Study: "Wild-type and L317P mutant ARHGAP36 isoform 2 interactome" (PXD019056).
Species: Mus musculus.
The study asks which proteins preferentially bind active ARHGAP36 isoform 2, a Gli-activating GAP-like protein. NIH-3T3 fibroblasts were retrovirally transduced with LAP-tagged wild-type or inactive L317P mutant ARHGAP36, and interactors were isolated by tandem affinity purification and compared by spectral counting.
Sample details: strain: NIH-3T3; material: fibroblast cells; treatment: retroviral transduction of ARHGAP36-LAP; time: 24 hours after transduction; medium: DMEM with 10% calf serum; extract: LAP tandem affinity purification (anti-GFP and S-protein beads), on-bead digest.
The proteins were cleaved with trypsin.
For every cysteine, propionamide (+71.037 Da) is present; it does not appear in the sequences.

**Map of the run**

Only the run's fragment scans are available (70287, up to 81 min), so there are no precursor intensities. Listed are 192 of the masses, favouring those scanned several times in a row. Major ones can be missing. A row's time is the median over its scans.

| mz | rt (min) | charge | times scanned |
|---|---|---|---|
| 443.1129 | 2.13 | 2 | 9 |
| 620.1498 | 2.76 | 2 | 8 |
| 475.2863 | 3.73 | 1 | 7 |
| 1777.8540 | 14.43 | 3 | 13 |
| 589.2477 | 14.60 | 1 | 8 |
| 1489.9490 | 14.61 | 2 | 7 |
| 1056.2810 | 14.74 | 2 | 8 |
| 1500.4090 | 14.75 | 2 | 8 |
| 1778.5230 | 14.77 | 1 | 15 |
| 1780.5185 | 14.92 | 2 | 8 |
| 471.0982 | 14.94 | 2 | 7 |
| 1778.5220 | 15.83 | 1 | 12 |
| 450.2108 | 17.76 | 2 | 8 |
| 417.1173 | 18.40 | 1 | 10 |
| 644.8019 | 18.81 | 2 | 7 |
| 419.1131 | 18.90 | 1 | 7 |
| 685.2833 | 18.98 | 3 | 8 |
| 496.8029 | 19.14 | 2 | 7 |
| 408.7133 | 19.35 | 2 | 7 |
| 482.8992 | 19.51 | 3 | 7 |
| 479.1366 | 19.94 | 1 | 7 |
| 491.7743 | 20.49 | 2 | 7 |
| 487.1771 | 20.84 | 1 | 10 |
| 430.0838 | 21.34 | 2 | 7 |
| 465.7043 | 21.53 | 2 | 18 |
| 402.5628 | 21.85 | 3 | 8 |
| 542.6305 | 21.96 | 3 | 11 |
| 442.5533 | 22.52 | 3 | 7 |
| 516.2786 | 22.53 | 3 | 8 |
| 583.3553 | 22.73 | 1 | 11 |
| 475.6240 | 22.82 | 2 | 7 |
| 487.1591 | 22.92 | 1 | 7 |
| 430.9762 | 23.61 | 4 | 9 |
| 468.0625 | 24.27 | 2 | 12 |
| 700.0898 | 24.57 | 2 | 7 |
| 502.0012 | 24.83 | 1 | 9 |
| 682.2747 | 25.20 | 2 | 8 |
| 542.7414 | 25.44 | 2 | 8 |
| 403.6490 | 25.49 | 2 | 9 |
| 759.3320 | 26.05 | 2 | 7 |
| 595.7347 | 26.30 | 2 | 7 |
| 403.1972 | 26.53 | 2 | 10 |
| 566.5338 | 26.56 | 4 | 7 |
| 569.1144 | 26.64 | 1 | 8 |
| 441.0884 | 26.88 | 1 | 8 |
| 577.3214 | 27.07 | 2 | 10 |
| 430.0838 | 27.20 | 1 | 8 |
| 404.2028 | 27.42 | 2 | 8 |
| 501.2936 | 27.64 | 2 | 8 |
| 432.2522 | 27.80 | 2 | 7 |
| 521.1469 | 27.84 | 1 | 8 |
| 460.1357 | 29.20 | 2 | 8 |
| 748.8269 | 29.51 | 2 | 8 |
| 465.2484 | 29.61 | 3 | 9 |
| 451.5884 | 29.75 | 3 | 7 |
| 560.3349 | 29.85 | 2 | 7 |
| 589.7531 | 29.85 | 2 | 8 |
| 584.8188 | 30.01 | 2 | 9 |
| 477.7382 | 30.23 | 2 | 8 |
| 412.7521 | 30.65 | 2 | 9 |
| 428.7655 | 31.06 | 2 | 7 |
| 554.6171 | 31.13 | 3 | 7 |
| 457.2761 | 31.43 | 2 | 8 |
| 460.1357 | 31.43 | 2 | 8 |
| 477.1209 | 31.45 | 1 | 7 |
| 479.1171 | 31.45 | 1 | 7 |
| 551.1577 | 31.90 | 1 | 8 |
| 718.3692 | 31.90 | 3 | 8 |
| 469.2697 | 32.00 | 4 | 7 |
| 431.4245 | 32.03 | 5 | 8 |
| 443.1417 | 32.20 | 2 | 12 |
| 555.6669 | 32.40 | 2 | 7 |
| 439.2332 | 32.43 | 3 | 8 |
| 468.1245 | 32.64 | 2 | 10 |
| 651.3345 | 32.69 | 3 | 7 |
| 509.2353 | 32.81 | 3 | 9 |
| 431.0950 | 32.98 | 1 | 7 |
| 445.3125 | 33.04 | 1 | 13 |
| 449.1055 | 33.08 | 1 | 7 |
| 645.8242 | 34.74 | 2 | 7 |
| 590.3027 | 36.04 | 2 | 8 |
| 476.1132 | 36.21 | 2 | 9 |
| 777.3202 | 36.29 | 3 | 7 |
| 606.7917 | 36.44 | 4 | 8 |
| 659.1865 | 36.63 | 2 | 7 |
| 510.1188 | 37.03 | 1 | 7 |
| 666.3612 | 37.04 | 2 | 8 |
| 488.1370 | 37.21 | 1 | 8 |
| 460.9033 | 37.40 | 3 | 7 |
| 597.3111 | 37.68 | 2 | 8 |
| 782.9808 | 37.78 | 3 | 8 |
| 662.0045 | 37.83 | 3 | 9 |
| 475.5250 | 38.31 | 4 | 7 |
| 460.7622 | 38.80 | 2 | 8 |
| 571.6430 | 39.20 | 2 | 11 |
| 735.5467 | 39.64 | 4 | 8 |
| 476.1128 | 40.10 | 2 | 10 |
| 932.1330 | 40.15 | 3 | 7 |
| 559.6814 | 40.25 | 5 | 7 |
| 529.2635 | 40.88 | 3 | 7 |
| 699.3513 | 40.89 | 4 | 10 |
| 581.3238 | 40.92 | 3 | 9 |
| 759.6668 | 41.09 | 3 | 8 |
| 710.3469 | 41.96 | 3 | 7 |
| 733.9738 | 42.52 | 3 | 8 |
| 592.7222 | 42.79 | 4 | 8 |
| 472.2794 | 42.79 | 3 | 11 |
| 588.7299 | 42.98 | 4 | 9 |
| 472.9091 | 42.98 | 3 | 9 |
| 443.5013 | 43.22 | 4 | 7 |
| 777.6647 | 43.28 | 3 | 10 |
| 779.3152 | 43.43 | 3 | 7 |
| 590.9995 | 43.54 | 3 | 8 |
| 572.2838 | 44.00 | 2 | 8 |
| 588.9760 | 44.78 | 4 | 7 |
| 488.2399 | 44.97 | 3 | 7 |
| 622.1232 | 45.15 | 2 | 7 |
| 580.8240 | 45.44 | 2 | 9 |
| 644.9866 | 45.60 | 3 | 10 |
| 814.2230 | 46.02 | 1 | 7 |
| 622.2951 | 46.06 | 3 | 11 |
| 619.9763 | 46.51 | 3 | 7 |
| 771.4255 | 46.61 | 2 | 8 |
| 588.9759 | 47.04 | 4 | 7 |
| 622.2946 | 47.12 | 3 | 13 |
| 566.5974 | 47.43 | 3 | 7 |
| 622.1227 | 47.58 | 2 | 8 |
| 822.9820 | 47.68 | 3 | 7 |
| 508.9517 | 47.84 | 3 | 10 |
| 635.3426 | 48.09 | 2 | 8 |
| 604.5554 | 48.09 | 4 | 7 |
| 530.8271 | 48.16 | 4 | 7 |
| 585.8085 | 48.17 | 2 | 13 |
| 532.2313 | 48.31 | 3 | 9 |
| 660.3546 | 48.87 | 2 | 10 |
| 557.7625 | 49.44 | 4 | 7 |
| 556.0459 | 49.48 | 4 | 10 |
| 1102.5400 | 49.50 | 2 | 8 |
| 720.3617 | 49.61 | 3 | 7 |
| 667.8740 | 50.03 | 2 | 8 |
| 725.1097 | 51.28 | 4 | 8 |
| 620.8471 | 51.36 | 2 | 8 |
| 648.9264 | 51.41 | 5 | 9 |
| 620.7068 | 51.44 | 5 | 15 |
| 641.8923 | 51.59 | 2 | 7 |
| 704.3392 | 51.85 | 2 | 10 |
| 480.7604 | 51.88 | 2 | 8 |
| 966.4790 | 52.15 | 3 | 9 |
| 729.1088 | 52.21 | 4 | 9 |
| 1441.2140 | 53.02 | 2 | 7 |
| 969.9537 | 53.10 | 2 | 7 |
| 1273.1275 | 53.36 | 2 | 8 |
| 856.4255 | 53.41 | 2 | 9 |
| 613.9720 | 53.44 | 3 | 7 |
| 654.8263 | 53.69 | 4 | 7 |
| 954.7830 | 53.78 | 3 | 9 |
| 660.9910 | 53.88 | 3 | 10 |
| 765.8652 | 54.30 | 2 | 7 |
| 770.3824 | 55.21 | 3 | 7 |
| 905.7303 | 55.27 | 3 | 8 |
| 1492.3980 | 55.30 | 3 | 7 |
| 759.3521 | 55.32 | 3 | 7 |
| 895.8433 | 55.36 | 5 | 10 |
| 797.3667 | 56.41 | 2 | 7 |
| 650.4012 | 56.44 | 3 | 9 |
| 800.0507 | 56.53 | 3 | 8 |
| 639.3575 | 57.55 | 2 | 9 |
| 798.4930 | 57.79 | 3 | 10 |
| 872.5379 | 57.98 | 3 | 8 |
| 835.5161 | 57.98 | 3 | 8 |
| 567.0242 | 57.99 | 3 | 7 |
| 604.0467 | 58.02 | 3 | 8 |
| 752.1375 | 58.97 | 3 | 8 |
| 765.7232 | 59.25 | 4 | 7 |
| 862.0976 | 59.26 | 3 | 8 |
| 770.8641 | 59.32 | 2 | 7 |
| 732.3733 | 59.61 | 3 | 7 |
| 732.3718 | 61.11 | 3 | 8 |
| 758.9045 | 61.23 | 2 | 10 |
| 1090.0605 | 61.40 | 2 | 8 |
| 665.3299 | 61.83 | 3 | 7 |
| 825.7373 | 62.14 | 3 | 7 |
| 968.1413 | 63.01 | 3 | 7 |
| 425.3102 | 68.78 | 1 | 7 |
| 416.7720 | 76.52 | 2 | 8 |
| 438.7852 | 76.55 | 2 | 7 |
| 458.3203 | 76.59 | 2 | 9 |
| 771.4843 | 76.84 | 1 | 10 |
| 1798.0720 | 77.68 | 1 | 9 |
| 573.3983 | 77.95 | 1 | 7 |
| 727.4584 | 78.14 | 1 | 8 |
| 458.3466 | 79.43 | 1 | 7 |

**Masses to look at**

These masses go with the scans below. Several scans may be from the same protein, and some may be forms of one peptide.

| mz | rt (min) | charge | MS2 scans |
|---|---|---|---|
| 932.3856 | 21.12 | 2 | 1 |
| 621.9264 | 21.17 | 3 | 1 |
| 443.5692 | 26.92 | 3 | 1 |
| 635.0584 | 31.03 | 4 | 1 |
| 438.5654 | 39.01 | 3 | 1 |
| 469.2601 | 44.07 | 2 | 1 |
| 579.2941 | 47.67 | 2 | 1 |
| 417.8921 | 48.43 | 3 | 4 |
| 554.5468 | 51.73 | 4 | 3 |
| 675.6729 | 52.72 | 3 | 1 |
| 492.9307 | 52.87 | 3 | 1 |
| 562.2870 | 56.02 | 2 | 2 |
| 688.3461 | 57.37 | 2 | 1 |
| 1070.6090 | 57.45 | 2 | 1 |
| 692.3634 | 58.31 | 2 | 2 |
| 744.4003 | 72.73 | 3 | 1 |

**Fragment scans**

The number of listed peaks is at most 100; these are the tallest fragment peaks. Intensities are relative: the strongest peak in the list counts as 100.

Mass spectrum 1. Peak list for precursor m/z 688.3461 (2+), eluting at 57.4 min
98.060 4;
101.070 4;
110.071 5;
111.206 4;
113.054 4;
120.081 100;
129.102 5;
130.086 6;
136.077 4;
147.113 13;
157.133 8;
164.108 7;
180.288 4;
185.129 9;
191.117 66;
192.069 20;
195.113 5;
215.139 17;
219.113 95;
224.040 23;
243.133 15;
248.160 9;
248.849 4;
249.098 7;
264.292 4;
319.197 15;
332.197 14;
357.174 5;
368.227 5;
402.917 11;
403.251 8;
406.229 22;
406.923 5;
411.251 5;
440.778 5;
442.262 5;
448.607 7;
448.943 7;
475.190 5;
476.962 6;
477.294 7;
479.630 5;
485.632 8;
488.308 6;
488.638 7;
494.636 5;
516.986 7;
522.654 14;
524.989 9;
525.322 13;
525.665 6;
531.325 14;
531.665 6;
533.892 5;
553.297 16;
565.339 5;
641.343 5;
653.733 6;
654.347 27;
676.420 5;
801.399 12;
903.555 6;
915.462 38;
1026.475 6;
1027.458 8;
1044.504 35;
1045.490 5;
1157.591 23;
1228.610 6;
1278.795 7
ID: FALENFTFSATK (secure, 99%)
Source protein: Cell division cycle-associated 7-like protein (Cdca7l, Q922M5)
Peak identities: imm(F) at 120.081; y1-H2O at 129.102; y1-NH3 at 130.086; y1 at 147.113; AL-CO internal at 157.133; AL internal at 185.129; a2 at 191.117; LE-CO internal at 215.139; b2 at 219.113; LE internal at 243.133; y2 at 248.160; y3 at 319.197; b3 at 332.197; LEN internal at 357.174; y4 at 406.229; y5 at 553.297; y6 at 654.347; y8 at 915.462; y9-H2O at 1026.475; y9 at 1044.504; y10 at 1157.591; y11 at 1228.610

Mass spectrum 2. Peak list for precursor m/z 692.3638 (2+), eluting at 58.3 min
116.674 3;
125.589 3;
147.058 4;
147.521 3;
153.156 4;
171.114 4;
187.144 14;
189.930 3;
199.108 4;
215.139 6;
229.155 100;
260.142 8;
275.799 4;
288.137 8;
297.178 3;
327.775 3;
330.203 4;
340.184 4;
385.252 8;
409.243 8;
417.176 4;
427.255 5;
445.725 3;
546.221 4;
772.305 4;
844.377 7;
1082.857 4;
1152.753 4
ID: CLEEVQALPTPL (secure, 99%)
Source protein: H/ACA ribonucleoprotein complex subunit 2 (Nhp2, Q9CRB2)
Peak identities: a1 at 147.058; PT-CO internal at 171.114; PT internal at 199.108; y2 at 229.155; a2 at 260.142; b2 at 288.137; y3 at 330.203; y4-H2O at 409.243; b3 at 417.176; y4 at 427.255; b4 at 546.221

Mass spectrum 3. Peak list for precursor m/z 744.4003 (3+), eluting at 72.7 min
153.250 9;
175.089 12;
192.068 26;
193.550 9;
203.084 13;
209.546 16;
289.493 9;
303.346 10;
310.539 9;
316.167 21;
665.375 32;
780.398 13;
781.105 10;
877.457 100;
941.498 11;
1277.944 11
ID: AMLAQLLAELNSVPDFFPVR (probable, 90%)
Source protein: Cell division cycle-associated 7-like protein (Cdca7l, Q922M5)
Peak identities: a2 at 175.089; b2 at 203.084; b3 at 316.167; y5 at 665.375; y6 at 780.398; y7 at 877.457; b9 at 941.498

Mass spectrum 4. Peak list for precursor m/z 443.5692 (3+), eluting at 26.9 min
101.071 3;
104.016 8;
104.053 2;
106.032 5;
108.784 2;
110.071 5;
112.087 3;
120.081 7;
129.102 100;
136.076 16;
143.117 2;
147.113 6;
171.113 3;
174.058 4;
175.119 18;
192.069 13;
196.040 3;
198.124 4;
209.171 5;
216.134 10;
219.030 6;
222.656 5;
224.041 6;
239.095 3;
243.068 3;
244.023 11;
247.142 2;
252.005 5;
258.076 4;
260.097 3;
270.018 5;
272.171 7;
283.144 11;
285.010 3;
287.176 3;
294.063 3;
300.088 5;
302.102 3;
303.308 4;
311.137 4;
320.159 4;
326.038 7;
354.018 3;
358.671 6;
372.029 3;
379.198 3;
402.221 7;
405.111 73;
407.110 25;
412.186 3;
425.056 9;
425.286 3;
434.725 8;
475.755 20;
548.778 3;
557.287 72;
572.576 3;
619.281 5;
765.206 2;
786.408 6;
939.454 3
ID: SKYFTEELRR (secure, 99%)
Source protein: Cell division cycle-associated 7-like protein (Cdca7l, Q922M5)
Peak identities: imm(R-NH3) at 112.087; imm(F) at 120.081; imm(Y) at 136.076; y1 at 175.119; b2-H2O at 198.124; b2 at 216.134; y3(2+) at 222.656; y4(2+) at 287.176; b3 at 379.198; y6(2+) at 402.221; YFT internal at 412.186; y7(2+) at 475.755; y8-NH3(2+) at 548.778; y8(2+) at 557.287; y6-NH3 at 786.408

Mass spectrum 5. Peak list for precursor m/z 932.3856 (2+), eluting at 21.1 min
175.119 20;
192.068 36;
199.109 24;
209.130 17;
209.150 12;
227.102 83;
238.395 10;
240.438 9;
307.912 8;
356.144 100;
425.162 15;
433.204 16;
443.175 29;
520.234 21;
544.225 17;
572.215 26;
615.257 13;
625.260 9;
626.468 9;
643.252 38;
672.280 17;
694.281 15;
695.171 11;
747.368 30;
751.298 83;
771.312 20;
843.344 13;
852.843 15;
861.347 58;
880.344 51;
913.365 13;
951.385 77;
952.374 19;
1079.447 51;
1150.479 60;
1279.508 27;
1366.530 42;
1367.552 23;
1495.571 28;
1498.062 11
ID: AAPEESEAQAEGCSEER (secure, 99%)
Source protein: H/ACA ribonucleoprotein complex subunit 2 (Nhp2, Q9CRB2)
Peak identities: y1 at 175.119; PE-CO internal at 199.109; PE internal at 227.102; PEE internal at 356.144; y3 at 433.204; PEES internal at 443.175; y4 at 520.234; PEESE internal at 572.215; PEESEA internal at 643.252; y5 at 694.281; y6 at 751.298; y15-NH3(2+) at 852.843; y15(2+) at 861.347; y7 at 880.344; y8 at 951.385; y9 at 1079.447; y10 at 1150.479; y11 at 1279.508; y12 at 1366.530; y13 at 1495.571

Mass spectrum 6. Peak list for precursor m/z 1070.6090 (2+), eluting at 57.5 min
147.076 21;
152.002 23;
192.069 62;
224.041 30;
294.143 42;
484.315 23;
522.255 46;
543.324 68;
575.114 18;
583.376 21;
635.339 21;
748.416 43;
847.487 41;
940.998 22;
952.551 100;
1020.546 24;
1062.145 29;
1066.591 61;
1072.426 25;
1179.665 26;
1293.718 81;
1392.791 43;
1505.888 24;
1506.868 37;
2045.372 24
ID: TYKELLVNLNPIAQPLASR (probable, 90%)
Source protein: H/ACA ribonucleoprotein complex subunit 2 (Nhp2, Q9CRB2)
Peak identities: b4 at 522.255; y5 at 543.324; b5 at 635.339; b6 at 748.416; b7 at 847.487; y9 at 952.551; y10 at 1066.591; y11 at 1179.665; y12 at 1293.718; y13 at 1392.791; y14 at 1505.888

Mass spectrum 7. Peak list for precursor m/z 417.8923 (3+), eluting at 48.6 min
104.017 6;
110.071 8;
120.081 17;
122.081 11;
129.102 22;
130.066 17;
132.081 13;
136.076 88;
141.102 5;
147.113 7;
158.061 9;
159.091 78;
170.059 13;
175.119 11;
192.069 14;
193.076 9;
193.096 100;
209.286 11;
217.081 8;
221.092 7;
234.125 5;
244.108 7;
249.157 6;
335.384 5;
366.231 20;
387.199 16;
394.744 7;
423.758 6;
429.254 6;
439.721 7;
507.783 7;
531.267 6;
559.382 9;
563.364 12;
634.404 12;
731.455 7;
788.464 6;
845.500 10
ID: GYWGGPAFLRK (secure, 99%)
Source protein: Sulfide:quinone oxidoreductase, mitochondrial (Sqor, Q9R112)
Peak identities: imm(F) at 120.081; y1-H2O at 129.102; imm(Y) at 136.076; y1 at 147.113; imm(W) at 159.091; a2 at 193.096; b2 at 221.092; WG internal at 244.108; y6(2+) at 366.231; y7(2+) at 394.744; y9-NH3(2+) at 507.783; y4 at 563.364; y5 at 634.404; y6 at 731.455; y8 at 845.500

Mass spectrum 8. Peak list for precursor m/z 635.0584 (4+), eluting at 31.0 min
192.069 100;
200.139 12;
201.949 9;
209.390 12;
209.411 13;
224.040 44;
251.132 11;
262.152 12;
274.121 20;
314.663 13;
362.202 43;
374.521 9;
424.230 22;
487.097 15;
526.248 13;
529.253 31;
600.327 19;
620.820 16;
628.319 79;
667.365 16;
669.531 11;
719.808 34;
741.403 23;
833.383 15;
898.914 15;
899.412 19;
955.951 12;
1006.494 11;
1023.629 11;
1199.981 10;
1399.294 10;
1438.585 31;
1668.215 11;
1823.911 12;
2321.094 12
ID: RPTCVIMVKPHEEYQETYDK (probable, 90%)
Source protein: H/ACA ribonucleoprotein complex subunit 2 (Nhp2, Q9CRB2)
Peak identities: CV internal at 274.121; b5(2+) at 314.663; b6-H2O(2+) at 362.202; y4 at 526.248; b4 at 529.253; a5 at 600.327; b5 at 628.319; b11(2+) at 667.365; y11(2+) at 719.808; b6 at 741.403; y13(2+) at 833.383; y14(2+) at 898.914; y14(2+)+i at 899.412; b16(2+) at 1006.494; y11 at 1438.585

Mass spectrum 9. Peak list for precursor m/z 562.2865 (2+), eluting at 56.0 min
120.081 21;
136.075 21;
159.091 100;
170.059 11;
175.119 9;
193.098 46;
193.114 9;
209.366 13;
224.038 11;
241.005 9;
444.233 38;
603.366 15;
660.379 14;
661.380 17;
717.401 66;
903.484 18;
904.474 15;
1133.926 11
ID: GYWGGPAFLR (secure, 99%)
Source protein: Sulfide:quinone oxidoreductase, mitochondrial (Sqor, Q9R112)
Peak identities: imm(F) at 120.081; imm(Y) at 136.075; imm(W) at 159.091; y1 at 175.119; a2 at 193.098; y5 at 603.366; y6 at 660.379; y7 at 717.401; y8 at 903.484

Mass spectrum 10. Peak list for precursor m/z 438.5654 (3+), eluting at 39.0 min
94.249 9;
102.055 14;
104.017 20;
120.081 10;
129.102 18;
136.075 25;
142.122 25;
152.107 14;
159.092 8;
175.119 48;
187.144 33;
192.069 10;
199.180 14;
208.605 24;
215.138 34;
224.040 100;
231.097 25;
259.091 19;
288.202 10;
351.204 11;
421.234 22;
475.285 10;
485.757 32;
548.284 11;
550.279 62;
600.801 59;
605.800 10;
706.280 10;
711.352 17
ID: LTEELYSFRR (secure, 99%)
Source protein: Cell division cycle-associated 7-like protein (Cdca7l, Q922M5)
Peak identities: imm(E) at 102.055; imm(F) at 120.081; imm(Y) at 136.075; y1 at 175.119; a2 at 187.144; b2 at 215.138; TE internal at 231.097; EE internal at 259.091; y6(2+) at 421.234; y7(2+) at 485.757; y8(2+) at 550.279; y9(2+) at 600.801; y5-NH3 at 711.352

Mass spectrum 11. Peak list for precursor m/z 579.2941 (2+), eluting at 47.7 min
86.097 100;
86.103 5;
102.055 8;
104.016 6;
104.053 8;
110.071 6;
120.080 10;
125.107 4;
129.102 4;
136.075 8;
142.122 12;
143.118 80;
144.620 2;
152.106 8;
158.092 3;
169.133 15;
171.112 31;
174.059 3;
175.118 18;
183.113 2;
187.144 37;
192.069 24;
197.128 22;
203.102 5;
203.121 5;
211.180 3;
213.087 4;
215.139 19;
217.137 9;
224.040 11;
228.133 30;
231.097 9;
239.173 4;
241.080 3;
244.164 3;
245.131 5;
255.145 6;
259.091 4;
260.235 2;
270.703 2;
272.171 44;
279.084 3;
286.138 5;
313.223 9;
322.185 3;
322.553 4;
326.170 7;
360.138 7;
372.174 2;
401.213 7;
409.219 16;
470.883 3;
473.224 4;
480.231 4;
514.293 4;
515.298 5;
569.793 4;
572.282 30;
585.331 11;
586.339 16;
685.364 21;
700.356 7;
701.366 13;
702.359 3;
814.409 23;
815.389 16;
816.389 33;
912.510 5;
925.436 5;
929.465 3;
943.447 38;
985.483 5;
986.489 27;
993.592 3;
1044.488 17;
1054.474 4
ID: LTEELYSFR (secure, 99%)
Source protein: Cell division cycle-associated 7-like protein (Cdca7l, Q922M5)
Peak identities: imm(L/I) at 86.097; imm(E) at 102.055; imm(F) at 120.080; imm(Y) at 136.075; y1-NH3 at 158.092; y1 at 175.118; a2 at 187.144; b2-H2O at 197.128; TE-CO internal at 203.102; TE-H2O internal at 213.087; b2 at 215.139; TE internal at 231.097; EE-H2O internal at 241.080; EE internal at 259.091; y2 at 322.185; b3-H2O at 326.170; TEE internal at 360.138; EEL internal at 372.174; y3 at 409.219; b4 at 473.224; y4 at 572.282; y5 at 685.364; y6 at 814.409; y7-H2O at 925.436; y7 at 943.447; y8 at 1044.488

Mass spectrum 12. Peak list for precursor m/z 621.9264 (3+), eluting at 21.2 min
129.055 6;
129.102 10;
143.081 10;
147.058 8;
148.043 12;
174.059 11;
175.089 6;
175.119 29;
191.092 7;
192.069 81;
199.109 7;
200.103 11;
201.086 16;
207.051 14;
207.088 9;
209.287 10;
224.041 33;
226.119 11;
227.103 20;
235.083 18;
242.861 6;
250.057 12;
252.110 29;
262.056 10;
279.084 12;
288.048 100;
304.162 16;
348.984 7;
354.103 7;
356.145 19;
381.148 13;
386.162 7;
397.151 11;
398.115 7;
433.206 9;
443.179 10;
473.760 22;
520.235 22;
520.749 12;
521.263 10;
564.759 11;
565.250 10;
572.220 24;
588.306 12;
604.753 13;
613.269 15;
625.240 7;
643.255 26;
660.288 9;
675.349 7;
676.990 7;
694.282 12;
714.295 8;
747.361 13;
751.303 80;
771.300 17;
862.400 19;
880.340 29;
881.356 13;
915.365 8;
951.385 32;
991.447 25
The same neutral mass as scan 5, at another charge and at about the same time. Recurring here: scan 5's y1, y3, y4, y5, y6, y7 and y8.
ID: AAPEESEAQAEGCSEER (secure, 99%)
Source protein: H/ACA ribonucleoprotein complex subunit 2 (Nhp2, Q9CRB2)
Peak identities: b2 at 143.081; y1 at 175.119; y4-NH3(2+) at 252.110; y2 at 304.162; PEE internal at 356.145; y3 at 433.206; PEES internal at 443.179; y4 at 520.235; PEESE internal at 572.220; PEESEA internal at 643.255; y5 at 694.282; b7 at 714.295; y6 at 751.303; y7 at 880.340; y8 at 951.385

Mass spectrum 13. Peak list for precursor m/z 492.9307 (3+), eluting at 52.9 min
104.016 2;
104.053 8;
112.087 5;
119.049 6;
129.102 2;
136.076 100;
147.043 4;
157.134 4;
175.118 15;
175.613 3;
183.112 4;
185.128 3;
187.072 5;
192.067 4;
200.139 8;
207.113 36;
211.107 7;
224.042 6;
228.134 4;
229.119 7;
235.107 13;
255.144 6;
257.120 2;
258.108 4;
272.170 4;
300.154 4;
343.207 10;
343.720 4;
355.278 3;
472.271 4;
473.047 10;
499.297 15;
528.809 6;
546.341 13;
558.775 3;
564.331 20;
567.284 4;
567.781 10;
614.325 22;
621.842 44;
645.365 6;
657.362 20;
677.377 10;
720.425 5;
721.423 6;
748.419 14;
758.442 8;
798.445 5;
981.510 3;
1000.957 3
ID: YADALQEIIRER (secure, 99%)
Source protein: Sulfide:quinone oxidoreductase, mitochondrial (Sqor, Q9R112)
Peak identities: imm(R-NH3) at 112.087; imm(Y) at 136.076; AL-CO internal at 157.134; y1 at 175.118; AL internal at 185.128; AD internal at 187.072; a2 at 207.113; b2 at 235.107; QE internal at 258.108; DAL internal at 300.154; y5(2+) at 343.720; y7(2+) at 472.271; y8(2+) at 528.809; y9(2+) at 564.331; y10(2+) at 621.842; y11(2+) at 657.362; y6-NH3 at 798.445
Another precursor seems to contribute: RLLYMAIDGVAPR (3+, m/z 492.28): y2 at 272.170; y3 at 343.207; y5 at 499.297; b4 at 546.341; y6 at 614.325; b5 at 677.377; b6 at 748.419

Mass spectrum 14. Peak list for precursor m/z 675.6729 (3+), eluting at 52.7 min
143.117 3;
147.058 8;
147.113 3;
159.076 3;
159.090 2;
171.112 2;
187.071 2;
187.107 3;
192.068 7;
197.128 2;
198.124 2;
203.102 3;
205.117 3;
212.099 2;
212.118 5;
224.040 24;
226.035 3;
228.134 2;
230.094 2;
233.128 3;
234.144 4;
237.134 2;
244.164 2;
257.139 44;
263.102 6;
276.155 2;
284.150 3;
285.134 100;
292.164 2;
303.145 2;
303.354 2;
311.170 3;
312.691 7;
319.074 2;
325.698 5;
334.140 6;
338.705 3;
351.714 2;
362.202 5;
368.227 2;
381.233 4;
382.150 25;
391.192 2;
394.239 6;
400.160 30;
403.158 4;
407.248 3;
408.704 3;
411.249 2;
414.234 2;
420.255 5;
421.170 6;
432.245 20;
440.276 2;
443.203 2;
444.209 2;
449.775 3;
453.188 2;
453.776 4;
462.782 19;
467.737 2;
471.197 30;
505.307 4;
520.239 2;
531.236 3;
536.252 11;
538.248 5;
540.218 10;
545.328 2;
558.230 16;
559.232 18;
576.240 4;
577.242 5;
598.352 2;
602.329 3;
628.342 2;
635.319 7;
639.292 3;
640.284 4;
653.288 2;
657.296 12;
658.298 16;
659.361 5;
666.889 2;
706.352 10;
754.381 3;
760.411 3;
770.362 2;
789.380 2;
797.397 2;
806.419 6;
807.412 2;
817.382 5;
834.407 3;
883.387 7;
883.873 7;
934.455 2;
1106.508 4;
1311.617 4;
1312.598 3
ID: KYPNVFGIGDCTNLPTSK (probable, 90%)
Source protein: Sulfide:quinone oxidoreductase, mitochondrial (Sqor, Q9R112)
Peak identities: y1 at 147.113; y2 at 234.144; b2 at 292.164; y4-H2O at 414.234; y4 at 432.245; y8(2+) at 467.737; y5 at 545.328; b5 at 602.329; y6 at 659.361; y7 at 760.411; b7-NH3 at 789.380; b14(2+) at 797.397; b7 at 806.419; y8 at 934.455; y10 at 1106.508

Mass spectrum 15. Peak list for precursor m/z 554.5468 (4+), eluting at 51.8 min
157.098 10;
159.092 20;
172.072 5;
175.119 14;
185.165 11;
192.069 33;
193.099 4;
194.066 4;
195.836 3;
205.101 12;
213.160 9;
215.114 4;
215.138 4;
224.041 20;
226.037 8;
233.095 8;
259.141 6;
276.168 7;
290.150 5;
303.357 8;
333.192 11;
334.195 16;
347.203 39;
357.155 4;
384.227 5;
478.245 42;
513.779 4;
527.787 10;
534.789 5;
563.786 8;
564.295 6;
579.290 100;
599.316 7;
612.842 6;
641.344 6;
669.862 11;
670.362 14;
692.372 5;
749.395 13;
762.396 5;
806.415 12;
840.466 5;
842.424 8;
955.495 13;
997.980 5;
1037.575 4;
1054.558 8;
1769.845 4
ID: AKNHYEVLVLGGGAGGITMATR (secure, 99%)
Source protein: Sulfide:quinone oxidoreductase, mitochondrial (Sqor, Q9R112)
Peak identities: GGG internal at 172.072; y1 at 175.119; VL-CO internal at 185.165; TM-CO internal at 205.101; VL internal at 213.160; IT internal at 215.138; TM internal at 233.095; y2-NH3 at 259.141; y2 at 276.168; y5(2+) at 290.150; y3 at 347.203; y4 at 478.245; b9(2+) at 527.787; y5 at 579.290; b11(2+) at 612.842; b12(2+) at 641.344; b13(2+) at 669.862; b13(2+)+i at 670.362; y6 at 692.372; y7 at 749.395; b16(2+) at 762.396; y8 at 806.415; b7 at 842.424; b8 at 955.495; b9 at 1054.558

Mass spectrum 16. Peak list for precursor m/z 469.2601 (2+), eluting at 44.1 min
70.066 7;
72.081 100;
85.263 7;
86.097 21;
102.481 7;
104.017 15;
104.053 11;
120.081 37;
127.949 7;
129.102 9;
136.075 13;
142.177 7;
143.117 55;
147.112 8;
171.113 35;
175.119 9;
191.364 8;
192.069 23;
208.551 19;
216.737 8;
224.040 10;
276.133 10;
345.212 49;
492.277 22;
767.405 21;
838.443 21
ID: VAFQFPTK (secure, 99%)
Source protein: Cell division cycle-associated 7-like protein (Cdca7l, Q922M5)
Peak identities: imm(P) at 70.066; imm(V) at 72.081; imm(F) at 120.081; y1-H2O at 129.102; a2 at 143.117; y1 at 147.112; b2 at 171.113; FQ internal at 276.133; y3 at 345.212; y4 at 492.277; y6 at 767.405; y7 at 838.443

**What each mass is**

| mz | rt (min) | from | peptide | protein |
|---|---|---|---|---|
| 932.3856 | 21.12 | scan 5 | AAPEESEAQAEGCSEER | Nhp2 |
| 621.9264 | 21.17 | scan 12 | AAPEESEAQAEGCSEER | Nhp2 |
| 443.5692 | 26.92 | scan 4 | SKYFTEELRR | Cdca7l |
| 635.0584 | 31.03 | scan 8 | RPTCVIMVKPHEEYQETYDK | Nhp2 |
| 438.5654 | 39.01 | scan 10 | LTEELYSFRR | Cdca7l |
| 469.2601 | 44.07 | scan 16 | VAFQFPTK | Cdca7l |
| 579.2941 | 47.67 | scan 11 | LTEELYSFR | Cdca7l |
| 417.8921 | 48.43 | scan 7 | GYWGGPAFLRK | Sqor |
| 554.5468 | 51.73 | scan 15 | AKNHYEVLVLGGGAGGITMATR | Sqor |
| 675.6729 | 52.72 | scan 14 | KYPNVFGIGDCTNLPTSK | Sqor |
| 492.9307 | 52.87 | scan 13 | YADALQEIIRER | Sqor |
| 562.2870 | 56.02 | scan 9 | GYWGGPAFLR | Sqor |
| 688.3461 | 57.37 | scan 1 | FALENFTFSATK | Cdca7l |
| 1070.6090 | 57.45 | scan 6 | TYKELLVNLNPIAQPLASR | Nhp2 |
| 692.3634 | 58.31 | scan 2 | CLEEVQALPTPL | Nhp2 |
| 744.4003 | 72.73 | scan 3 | AMLAQLLAELNSVPDFFPVR | Cdca7l |

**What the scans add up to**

- Scans 1, 3, 4, 10, 11 and 16: 6 peptides of Cell division cycle-associated 7-like protein (Cdca7l, Q922M5). These scans cover residues 60-69, 141-148, 214-233 and 269-290 of its 438 residues.
- Scans 2, 5, 6, 8 and 12: 4 peptides of H/ACA ribonucleoprotein complex subunit 2 (Nhp2, Q9CRB2). These scans cover residues 6-41 and 122-153 of its 153 residues.
- Scans 7, 9, 13, 14 and 15: 5 peptides of Sulfide:quinone oxidoreductase, mitochondrial (Sqor, Q9R112). These scans cover residues 40-61, 242-253, 327-344 and 433-443 of its 450 residues.